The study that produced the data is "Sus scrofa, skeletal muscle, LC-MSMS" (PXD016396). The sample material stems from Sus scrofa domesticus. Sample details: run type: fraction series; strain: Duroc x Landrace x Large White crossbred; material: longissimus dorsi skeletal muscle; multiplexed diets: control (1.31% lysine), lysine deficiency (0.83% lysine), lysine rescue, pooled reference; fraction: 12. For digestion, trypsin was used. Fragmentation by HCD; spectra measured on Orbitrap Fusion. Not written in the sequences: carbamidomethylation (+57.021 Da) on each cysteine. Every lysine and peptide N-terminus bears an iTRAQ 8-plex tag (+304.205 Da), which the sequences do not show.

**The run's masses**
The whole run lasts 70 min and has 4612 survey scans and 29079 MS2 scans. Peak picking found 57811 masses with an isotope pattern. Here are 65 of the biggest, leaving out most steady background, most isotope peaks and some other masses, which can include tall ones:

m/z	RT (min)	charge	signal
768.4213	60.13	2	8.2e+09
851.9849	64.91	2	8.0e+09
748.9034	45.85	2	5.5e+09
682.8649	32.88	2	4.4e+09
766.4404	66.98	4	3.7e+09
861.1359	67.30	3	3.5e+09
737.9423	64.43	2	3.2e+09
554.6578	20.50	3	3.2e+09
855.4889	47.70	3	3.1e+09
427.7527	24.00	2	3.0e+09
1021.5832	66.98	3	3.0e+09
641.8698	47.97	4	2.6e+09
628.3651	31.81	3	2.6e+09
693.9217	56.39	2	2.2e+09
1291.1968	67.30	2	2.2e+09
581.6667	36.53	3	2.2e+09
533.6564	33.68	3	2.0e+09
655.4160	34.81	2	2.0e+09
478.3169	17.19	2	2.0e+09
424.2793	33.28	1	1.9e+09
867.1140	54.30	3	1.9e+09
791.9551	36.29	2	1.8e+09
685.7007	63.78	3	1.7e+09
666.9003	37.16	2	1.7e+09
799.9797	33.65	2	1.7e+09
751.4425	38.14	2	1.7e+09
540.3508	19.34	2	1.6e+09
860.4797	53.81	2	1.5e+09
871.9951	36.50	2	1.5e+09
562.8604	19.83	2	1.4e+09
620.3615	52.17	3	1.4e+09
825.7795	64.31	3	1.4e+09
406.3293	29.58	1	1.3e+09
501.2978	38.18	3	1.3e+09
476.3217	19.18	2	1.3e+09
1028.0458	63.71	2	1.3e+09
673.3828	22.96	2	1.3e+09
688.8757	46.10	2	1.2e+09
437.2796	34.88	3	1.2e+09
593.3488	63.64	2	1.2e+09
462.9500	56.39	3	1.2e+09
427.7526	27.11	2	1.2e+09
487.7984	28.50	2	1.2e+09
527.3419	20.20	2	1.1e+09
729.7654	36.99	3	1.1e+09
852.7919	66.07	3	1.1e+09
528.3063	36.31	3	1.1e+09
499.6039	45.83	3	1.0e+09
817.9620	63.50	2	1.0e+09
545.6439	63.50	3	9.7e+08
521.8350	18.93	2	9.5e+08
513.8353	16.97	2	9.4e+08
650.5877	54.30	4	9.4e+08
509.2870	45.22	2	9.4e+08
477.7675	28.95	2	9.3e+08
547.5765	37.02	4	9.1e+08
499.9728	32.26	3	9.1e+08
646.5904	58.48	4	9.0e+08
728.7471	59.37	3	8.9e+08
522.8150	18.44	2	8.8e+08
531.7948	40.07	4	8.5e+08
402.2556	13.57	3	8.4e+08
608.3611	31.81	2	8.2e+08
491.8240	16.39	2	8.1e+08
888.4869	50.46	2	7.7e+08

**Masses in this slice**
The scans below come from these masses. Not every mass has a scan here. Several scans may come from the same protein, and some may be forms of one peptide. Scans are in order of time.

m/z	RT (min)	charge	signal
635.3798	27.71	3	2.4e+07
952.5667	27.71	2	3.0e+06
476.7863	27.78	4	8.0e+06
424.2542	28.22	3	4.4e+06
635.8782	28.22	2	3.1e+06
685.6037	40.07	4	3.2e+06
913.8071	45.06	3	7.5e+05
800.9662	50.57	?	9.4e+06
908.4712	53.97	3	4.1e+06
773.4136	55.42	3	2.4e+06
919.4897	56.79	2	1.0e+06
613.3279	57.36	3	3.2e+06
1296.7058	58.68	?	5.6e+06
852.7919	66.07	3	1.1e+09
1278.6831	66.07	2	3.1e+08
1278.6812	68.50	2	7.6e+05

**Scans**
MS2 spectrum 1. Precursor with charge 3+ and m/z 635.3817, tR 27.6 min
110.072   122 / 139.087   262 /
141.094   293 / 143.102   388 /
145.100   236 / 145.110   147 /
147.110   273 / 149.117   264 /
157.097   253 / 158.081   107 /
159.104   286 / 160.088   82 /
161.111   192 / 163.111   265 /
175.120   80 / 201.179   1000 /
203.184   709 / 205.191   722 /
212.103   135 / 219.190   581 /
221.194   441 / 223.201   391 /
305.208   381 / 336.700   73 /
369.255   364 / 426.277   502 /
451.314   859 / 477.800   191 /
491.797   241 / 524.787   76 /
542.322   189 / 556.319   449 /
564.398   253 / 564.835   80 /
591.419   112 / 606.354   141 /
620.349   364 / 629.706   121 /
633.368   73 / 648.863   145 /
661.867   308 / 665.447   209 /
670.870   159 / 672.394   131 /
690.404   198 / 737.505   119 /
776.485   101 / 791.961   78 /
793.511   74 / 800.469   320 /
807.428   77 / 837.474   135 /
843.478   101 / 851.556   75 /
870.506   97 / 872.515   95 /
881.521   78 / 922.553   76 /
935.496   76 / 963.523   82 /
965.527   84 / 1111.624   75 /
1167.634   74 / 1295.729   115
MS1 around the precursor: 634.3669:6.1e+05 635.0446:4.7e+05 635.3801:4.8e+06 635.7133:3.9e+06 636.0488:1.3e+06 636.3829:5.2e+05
Candidate peptides: {"KNMEQTIK": "99%"}
Protein: Myosin-7 (MYH7, P79293)
Fragment annotation:
- 451.314: y1
- 426.277: b2²⁺
- 556.319: b4²⁺
- 620.349: b5²⁺
- 369.255: b1²⁺
- 661.867: b6-H2O²⁺
- 564.398: y2
- 491.797: b3²⁺
- 665.447: y3
- 670.870: b6²⁺
- 629.706: p-NH3³⁺
- 737.505: b1
- 776.485: y4-NH3
- 922.553: y5
- 1111.624: b4
- 851.556: b2
- 793.511: y4
- 1167.634: y7

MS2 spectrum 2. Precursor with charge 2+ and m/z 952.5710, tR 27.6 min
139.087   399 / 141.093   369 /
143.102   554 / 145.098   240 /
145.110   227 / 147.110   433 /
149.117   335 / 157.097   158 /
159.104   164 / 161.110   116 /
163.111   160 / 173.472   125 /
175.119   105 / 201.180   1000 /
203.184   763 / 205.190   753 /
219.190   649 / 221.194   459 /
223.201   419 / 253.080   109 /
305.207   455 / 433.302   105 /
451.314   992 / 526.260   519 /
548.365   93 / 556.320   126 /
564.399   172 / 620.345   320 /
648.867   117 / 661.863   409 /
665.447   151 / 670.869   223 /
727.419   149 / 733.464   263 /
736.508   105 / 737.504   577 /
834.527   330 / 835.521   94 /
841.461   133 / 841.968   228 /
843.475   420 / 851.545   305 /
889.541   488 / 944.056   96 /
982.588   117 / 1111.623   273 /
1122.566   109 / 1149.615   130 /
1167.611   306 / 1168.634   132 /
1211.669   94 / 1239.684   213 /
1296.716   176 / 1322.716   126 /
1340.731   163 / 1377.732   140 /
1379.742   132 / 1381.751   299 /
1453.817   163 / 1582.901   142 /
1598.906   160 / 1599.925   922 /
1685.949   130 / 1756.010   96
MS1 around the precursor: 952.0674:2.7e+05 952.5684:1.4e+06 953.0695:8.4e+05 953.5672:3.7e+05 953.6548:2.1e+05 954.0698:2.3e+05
The same neutral mass as scan 1, in a different charge state and at about the same time. Shared peaks include that scan's b4, b4²⁺, b5²⁺, b6²⁺, y1, y2, y3 and y7.
Candidate peptides: {"KNMEQTIK": "99%"}
Protein: Myosin-7 (MYH7, P79293)
Fragment annotation:
- 451.314: y1
- 737.504: b1
- 305.207: tag ion
- 661.863: b6-H2O²⁺
- 834.527: b2-NH3
- 620.345: b5²⁺
- 1167.611: y7
- 851.545: b2
- 1111.623: b4
- 670.869: b6²⁺
- 1239.684: b5
- 564.399: y2
- 1453.817: b7
- 1340.731: b6
- 665.447: y3
- 727.419: b7²⁺
- 1149.615: y7-H2O
- 1322.716: b6-H2O
- 556.320: b4²⁺
- 982.588: b3
- 433.302: y1-H2O
- 944.056: p-NH3²⁺

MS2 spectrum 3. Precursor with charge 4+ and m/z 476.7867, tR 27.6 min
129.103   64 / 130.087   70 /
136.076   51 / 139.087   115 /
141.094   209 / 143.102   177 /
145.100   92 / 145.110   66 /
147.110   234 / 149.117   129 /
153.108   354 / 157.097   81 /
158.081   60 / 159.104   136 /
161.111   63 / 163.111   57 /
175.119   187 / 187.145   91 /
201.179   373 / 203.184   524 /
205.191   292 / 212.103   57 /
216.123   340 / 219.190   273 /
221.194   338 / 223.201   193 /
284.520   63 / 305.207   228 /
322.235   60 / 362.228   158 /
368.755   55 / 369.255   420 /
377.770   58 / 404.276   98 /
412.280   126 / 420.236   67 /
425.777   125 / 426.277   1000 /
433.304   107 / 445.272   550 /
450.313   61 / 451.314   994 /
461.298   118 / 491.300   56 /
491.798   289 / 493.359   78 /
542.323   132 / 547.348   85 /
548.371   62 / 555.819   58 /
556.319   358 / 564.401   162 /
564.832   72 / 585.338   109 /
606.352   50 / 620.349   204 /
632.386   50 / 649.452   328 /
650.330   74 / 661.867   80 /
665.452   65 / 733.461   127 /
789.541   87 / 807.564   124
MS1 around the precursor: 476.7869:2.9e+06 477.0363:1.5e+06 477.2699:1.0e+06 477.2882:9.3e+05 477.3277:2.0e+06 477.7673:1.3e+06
The same neutral mass as scan 1, in a different charge state and at about the same time. Shared peaks include that scan's b1²⁺, b2²⁺, b3²⁺, b4²⁺, b5²⁺, y1, y2 and y3.
Candidate peptides: {"KNMEQTIK": "99%"}
Protein: Myosin-7 (MYH7, P79293)
Fragment annotation:
- 426.277: b2²⁺
- 451.314: y1
- 369.255: b1²⁺
- 556.319: b4²⁺
- 491.798: b3²⁺
- 305.207: tag ion
- 620.349: b5²⁺
- 564.401: y2
- 433.304: y1-H2O
- 661.867: b6-H2O²⁺
- 665.452: y3

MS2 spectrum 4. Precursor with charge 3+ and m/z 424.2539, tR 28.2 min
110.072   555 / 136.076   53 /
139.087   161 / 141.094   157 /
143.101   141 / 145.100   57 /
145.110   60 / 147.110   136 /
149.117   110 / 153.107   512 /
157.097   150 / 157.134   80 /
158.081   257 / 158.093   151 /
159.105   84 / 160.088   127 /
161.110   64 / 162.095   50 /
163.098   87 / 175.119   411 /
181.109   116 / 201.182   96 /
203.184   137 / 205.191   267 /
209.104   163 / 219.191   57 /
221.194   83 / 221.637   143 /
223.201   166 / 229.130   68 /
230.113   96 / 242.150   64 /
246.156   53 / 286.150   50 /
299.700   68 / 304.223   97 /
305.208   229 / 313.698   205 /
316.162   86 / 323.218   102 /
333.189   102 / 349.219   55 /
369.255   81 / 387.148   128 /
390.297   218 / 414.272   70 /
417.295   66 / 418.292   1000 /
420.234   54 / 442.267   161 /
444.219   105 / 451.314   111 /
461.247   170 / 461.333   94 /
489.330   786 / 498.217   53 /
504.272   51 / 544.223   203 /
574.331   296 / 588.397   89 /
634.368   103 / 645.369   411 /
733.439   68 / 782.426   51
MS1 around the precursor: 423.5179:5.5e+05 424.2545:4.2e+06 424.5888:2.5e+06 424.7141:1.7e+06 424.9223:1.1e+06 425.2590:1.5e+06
Candidate peptides: {"LAHALQSAR": "99%"}
Protein: Myosin-7 (MYH7, P79293)
Fragment annotation:
- 418.292: b1
- 489.330: b2
- 110.072: Imm-H
- 175.119: y1
- 645.369: y6
- 574.331: y5
- 313.698: b3²⁺
- 461.247: y4
- 209.104: internal AH
- 158.093: y1-NH3
- 181.109: internal AH-CO
- 444.219: y4-NH3
- 333.189: y3
- 316.162: y3-NH3
- 229.130: y2-NH3
- 242.150: internal LQ
- 349.219: b4²⁺
- 246.156: y2
- 782.426: y7

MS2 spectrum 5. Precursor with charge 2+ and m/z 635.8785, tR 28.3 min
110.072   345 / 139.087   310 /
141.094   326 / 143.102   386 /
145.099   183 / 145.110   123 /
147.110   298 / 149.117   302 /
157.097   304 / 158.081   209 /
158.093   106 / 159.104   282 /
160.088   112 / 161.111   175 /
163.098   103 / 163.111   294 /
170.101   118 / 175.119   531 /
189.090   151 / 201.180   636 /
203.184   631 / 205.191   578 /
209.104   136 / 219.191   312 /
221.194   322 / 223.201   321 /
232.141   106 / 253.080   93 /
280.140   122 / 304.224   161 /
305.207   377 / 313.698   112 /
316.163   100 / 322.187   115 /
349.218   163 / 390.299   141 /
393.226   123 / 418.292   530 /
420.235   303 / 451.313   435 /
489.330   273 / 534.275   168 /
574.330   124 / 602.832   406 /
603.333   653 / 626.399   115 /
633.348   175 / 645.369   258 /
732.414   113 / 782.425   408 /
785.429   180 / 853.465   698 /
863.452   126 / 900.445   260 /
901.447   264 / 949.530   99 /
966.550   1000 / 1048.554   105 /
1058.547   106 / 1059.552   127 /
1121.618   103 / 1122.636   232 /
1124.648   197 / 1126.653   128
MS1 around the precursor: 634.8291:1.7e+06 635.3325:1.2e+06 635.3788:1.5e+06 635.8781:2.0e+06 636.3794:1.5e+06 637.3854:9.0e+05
Same neutral mass as scan 4, at another charge and at about the same time. Shared peaks include scan 4's b1, b2, b4²⁺, y1, y5, y6 and y7.
Candidate peptides: {"LAHALQSAR": "99%"}
Protein: Myosin-7 (MYH7, P79293)
Fragment annotation:
- 853.465: y8
- 175.119: y1
- 418.292: b1
- 782.425: y7
- 110.072: Imm-H
- 489.330: b2
- 645.369: y6
- 349.218: b4²⁺
- 390.299: a1
- 574.330: y5
- 393.226: internal AHAL
- 280.140: internal AHA
- 322.187: internal HAL
- 626.399: b3
- 158.093: y1-NH3
- 316.163: y3-NH3

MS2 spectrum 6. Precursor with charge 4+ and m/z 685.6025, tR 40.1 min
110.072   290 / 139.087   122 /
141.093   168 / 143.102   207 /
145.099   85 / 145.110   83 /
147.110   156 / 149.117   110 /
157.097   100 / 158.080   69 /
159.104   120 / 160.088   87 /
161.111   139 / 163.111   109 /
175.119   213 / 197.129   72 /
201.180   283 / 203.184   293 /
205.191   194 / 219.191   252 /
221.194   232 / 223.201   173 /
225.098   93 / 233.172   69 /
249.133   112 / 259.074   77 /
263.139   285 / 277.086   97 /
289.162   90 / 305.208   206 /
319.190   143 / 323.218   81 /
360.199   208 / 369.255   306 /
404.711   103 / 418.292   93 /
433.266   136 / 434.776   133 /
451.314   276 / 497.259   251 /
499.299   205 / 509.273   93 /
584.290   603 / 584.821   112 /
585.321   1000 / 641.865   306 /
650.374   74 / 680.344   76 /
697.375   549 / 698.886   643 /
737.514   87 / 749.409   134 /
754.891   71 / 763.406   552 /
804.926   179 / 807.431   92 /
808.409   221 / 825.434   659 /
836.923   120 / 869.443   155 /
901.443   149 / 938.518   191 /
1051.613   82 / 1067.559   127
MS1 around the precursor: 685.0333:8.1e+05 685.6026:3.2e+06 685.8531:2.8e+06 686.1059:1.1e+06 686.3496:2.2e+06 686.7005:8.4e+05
Candidate peptides: {"KMEGDLNEM(+15.99)EIQLSHANR": "99%"}
Protein: Myosin-7 (MYH7, P79293)
Fragment annotation:
- 585.321: b5²⁺
- 825.434: y7
- 698.886: b7²⁺
- 584.290: y5
- 763.406: b8²⁺
- 697.375: y6
- 369.255: b1²⁺
- 641.865: b6²⁺
- 110.072: Imm-H
- 497.259: y4
- 808.409: y7-NH3
- 175.119: y1
- 360.199: y3
- 499.299: b3²⁺
- 938.518: y8
- 901.443: b10²⁺
- 434.776: b2²⁺
- 1067.559: y9
- 836.923: b9²⁺
- 249.133: y4²⁺
- 404.711: y7-NH3²⁺
- 277.086: internal EM(+15.99)
- 225.098: internal SH
- 807.431: y7-H2O
- 289.162: y2
- 737.514: b1
- 259.074: internal EM(+15.99)-H2O
- 680.344: y6-NH3
- 754.891: b8-NH3²⁺

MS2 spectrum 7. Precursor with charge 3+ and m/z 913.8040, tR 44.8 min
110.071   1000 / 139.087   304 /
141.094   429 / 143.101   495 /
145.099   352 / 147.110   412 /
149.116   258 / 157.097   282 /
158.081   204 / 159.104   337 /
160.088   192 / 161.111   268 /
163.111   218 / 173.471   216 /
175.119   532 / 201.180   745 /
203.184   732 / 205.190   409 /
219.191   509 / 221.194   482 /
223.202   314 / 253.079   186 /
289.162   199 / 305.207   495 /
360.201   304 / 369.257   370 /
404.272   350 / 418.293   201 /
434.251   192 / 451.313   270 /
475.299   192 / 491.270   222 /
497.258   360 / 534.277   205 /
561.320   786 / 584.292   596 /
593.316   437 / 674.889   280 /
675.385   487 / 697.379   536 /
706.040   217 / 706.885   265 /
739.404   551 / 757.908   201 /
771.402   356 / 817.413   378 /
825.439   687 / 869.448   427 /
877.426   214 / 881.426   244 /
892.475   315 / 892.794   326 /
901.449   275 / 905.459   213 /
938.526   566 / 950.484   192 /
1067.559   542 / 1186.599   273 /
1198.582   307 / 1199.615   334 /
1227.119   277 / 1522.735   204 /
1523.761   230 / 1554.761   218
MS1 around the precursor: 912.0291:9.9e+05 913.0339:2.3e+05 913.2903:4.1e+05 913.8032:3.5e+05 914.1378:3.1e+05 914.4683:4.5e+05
Same neutral mass as scan 6, in a different charge state, but 5 min later. A modification may sit on another residue here, which would move the fragments between the two sites. Shared peaks include scan 6's y2, y3, y4, y5, y6, y7, y8 and y9.
Candidate peptides: {"KM(+15.99)EGDLNEMEIQLSHANR": "99%"}
Protein: Myosin-7 (MYH7, P79293)
Fragment annotation:
- 110.071: Imm-H
- 825.439: y7
- 584.292: y5
- 938.526: y8
- 1067.559: y9
- 697.379: y6
- 175.119: y1
- 593.316: b5²⁺
- 369.257: b1²⁺
- 497.258: y4
- 771.402: b8²⁺
- 892.475: p-CH4SO³⁺
- 1198.582: y10
- 360.201: y3
- 901.449: b10²⁺
- 706.885: b7²⁺
- 1554.761: y13
- 534.277: y9²⁺
- 289.162: y2

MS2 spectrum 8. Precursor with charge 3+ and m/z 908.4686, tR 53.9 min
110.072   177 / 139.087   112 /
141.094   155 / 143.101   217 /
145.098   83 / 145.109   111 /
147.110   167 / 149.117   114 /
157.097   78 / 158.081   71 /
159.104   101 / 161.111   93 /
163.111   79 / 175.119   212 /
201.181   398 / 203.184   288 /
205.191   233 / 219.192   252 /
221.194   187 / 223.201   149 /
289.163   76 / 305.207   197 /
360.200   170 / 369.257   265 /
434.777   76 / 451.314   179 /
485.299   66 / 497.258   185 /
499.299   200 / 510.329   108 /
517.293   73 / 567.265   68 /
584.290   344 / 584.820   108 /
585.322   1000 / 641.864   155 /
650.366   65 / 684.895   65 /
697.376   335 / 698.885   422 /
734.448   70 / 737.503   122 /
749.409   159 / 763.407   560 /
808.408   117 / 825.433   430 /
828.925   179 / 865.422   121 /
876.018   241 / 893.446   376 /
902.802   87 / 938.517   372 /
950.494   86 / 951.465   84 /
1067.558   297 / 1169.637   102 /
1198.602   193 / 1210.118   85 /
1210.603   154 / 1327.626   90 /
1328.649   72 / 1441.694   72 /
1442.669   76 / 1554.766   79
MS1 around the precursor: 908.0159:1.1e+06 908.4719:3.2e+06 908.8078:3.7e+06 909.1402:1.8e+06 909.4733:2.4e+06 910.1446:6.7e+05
Relative to scan 6, the neutral mass is about 16.00 Da lighter. Recurring here: scan 6's y2, y3, y4, y5, y6, y7, y8 and y9. Shifted by that mass, divided by the ion's charge: that scan's b9²⁺ to 828.925, b10²⁺ to 893.446.
Candidate peptides: {"KMEGDLNEMEIQLSHANR": "99%"}
Protein: Myosin-7 (MYH7, P79293)
Fragment annotation:
- 585.322: b5²⁺
- 763.407: b8²⁺
- 825.433: y7
- 698.885: b7²⁺
- 893.446: b10²⁺
- 938.517: y8
- 584.290: y5
- 697.376: y6
- 1067.558: y9
- 369.257: b1²⁺
- 175.119: y1
- 499.299: b3²⁺
- 1198.602: y10
- 497.258: y4
- 828.925: b9²⁺
- 110.072: Imm-H
- 360.200: y3
- 641.864: b6²⁺
- 737.503: b1
- 808.408: y7-NH3
- 1169.637: b5
- 1327.626: y11
- 902.802: p-NH3³⁺
- 1554.766: y13
- 434.777: b2²⁺
- 289.163: y2
- 1441.694: y12
- 567.265: y5-NH3

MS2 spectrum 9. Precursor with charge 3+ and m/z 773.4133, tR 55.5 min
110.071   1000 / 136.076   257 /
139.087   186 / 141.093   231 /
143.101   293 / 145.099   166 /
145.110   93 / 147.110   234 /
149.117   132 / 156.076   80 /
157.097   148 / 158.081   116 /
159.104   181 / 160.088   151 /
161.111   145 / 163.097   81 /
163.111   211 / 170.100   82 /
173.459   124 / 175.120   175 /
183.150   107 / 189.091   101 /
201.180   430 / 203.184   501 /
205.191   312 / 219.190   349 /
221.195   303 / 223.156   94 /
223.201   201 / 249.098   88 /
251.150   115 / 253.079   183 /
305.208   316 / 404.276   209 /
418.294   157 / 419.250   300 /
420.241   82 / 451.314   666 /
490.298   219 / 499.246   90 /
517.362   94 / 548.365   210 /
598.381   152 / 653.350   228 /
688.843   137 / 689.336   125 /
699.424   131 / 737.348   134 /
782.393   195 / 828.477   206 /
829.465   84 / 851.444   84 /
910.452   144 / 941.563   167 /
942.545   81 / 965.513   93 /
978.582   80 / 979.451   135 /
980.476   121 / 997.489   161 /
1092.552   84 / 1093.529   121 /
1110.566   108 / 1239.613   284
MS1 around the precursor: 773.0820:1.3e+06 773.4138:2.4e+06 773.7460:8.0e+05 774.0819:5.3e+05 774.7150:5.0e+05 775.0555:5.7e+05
Candidate peptides: {"NAYEESLEHLETFK": "90%"}
Protein: Myosin-7 (MYH7, P79293)
Fragment annotation:
- 110.071: Imm-H
- 451.314: y1
- 305.208: tag ion
- 419.250: b1
- 136.076: Imm-Y
- 653.350: b3
- 490.298: b2
- 828.477: y4
- 782.393: b4
- 941.563: y5
- 598.381: y2
- 737.348: b10-NH3²⁺
- 699.424: y3
- 689.336: b9²⁺
- 980.476: b6-H2O
- 1093.529: b7-H2O

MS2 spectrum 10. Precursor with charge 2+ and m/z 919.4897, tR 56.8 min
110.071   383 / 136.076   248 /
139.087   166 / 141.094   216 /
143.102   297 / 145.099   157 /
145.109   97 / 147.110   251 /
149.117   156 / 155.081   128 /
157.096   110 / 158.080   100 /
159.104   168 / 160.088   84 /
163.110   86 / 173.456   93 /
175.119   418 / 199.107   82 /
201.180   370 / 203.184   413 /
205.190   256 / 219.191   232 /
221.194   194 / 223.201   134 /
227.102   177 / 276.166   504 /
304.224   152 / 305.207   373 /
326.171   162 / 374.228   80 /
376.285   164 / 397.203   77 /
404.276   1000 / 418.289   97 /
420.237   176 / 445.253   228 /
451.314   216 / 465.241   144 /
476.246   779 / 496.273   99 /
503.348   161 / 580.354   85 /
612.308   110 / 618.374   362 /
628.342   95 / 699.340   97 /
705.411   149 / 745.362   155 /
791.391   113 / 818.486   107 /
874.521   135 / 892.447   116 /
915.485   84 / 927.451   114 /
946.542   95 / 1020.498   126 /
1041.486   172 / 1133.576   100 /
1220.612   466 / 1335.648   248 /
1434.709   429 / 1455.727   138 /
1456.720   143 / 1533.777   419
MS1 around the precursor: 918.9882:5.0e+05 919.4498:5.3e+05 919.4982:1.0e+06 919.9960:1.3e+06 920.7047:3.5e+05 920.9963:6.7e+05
Candidate peptides: {"VVDSLQTSLDAETR": "99%"}
Protein: Myosin-7 (MYH7, P79293)
Fragment annotation:
- 404.276: b1
- 476.246: y4
- 276.166: y2
- 1220.612: y11
- 1434.709: y13
- 175.119: y1
- 618.374: b3
- 1335.648: y12
- 376.285: a1
- 503.348: b2
- 705.411: b4
- 1020.498: y9
- 892.447: y8
- 791.391: y7
- 818.486: b5
- 1133.576: y10
- 946.542: b6

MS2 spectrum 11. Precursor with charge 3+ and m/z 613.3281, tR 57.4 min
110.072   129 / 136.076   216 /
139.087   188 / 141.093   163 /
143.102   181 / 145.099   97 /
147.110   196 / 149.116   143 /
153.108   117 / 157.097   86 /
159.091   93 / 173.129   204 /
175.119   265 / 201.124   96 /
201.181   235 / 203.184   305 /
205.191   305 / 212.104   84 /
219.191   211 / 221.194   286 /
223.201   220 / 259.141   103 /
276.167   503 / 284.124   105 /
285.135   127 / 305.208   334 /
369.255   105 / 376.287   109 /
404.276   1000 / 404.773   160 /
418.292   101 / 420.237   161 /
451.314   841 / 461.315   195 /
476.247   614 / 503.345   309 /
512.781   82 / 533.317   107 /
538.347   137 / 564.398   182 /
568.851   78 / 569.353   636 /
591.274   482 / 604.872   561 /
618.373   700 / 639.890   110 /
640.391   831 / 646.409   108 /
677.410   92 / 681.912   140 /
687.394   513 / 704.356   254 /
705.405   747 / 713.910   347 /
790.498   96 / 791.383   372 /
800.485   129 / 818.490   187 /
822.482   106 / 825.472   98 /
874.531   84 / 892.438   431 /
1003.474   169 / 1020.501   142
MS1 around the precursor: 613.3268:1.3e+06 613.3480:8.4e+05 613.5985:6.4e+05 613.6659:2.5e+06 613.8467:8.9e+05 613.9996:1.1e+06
Same neutral mass as scan 10, at another charge. Recurring here: that scan's b4, b5, y1, y2, y4, y7, y8 and y9.
Candidate peptides: {"VVDSLQTSLDAETR": "99%"}
Protein: Myosin-7 (MYH7, P79293)
Fragment annotation:
- 404.276: b1
- 705.405: b4
- 618.373: b3
- 476.247: y4
- 687.394: b4-H2O
- 276.167: y2
- 591.274: y5
- 892.438: y8
- 791.383: y7
- 503.345: b2
- 175.119: y1
- 704.356: y6
- 173.129: internal SL-CO
- 818.490: b5
- 1003.474: y9-NH3
- 1020.501: y9
- 800.485: b5-H2O
- 376.287: a1
- 259.141: y2-NH3
- 201.124: internal SL
- 790.498: a5
- 677.410: a4

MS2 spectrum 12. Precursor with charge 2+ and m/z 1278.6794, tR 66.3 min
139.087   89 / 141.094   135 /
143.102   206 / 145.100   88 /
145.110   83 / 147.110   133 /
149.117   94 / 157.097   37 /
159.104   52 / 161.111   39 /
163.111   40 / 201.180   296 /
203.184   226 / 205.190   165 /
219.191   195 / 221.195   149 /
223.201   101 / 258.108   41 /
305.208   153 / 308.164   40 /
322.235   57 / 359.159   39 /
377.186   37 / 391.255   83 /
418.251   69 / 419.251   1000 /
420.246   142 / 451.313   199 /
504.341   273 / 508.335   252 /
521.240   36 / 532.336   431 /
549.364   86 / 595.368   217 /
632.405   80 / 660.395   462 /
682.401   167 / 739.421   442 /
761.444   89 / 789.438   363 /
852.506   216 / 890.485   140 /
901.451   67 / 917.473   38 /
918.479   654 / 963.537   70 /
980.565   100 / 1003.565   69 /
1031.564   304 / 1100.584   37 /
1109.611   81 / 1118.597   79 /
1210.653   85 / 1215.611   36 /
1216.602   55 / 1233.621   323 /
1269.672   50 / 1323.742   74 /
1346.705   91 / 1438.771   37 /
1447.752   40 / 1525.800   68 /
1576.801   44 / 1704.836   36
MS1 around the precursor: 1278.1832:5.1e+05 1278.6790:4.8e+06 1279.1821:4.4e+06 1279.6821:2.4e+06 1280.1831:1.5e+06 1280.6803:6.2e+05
Candidate peptides: {"NLQEEISDLTEQLGSSGK": "99%"}
Protein: Myosin-7 (MYH7, P79293)
Fragment annotation:
- 419.251: b1
- 918.479: b5
- 660.395: b3
- 739.421: y5
- 532.336: b2
- 789.438: b4
- 1233.621: b8
- 1031.564: b6
- 504.341: a2
- 508.335: y2
- 595.368: y3
- 852.506: y6
- 451.313: y1
- 682.401: y4
- 890.485: a5
- 980.565: y7
- 1346.705: b9
- 761.444: a4
- 1210.653: y9
- 391.255: a1
- 1109.611: y8
- 632.405: a3
- 1118.597: b7
- 1323.742: y10
- 963.537: y7-NH3
- 1003.565: a6
- 1525.800: y12
- 901.451: b5-NH3
- 1216.602: b8-NH3
- 1269.672: p-H2O²⁺
- 1576.801: b11
- 258.108: internal QE
- 1447.752: b10
- 1438.771: y11
- 1100.584: b7-H2O
- 1215.611: b8-H2O

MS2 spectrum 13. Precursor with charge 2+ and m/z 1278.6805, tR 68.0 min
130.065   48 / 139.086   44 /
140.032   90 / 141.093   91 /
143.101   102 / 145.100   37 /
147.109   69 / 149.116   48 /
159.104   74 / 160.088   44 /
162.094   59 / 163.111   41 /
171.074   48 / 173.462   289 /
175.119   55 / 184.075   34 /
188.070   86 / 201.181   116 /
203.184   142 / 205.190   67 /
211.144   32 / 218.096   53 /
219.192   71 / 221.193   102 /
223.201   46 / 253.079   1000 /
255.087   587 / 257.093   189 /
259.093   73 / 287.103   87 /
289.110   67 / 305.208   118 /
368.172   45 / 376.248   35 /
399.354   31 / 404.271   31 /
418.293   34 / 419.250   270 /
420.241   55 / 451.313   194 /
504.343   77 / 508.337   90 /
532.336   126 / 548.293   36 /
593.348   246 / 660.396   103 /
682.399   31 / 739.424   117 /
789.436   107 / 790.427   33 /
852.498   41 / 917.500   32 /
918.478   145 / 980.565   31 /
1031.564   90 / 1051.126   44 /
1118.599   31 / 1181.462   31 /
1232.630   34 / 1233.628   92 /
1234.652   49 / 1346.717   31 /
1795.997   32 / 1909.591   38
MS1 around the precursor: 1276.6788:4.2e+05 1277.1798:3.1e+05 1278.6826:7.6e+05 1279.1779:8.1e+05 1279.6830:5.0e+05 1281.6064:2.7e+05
Same precursor as scan 12, but 2 min later. Shared peaks include that scan's b8, b9, y1, y2, y4, y5, y6 and y7.
Candidate peptides: {"NLQEEISDLTEQLGSSGK": "99%"}
Protein: Myosin-7 (MYH7, P79293)
Fragment annotation:
- 419.250: b1
- 451.313: y1
- 918.478: b5
- 532.336: b2
- 739.424: y5
- 789.436: b4
- 660.396: b3
- 1233.628: b8
- 508.337: y2
- 1031.564: b6
- 504.343: a2
- 289.110: internal GSSG
- 852.498: y6
- 980.565: y7
- 682.399: y4
- 1118.599: b7
- 1346.717: b9

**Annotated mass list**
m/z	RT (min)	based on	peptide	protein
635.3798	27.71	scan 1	KNMEQTIK	MYH7
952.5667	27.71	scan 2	KNMEQTIK	MYH7
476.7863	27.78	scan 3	KNMEQTIK	MYH7
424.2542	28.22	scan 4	LAHALQSAR	MYH7
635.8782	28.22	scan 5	LAHALQSAR	MYH7
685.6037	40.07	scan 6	KMEGDLNEM(+15.99)EIQLSHANR	MYH7
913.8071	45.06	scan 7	KM(+15.99)EGDLNEMEIQLSHANR	MYH7
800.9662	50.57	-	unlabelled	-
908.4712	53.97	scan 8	KMEGDLNEMEIQLSHANR	MYH7
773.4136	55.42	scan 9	NAYEESLEHLETFK	MYH7
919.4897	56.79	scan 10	VVDSLQTSLDAETR	MYH7
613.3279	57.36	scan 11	VVDSLQTSLDAETR	MYH7
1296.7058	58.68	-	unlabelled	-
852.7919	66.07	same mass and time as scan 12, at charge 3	NLQEEISDLTEQLGSSGK	MYH7
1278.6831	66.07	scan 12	NLQEEISDLTEQLGSSGK	MYH7
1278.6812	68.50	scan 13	NLQEEISDLTEQLGSSGK	MYH7

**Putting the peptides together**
- Scans 1, 2, 3, 4, 5, 6, 7, 8, 9, 10, 11, 12 and 13: 6 peptides of Myosin-7 (MYH7, P79293). These scans cover residues 1329-1337, 1486-1499, 1504-1521, 1593-1606, 1617-1634 and 1784-1791 of its 1935 residues.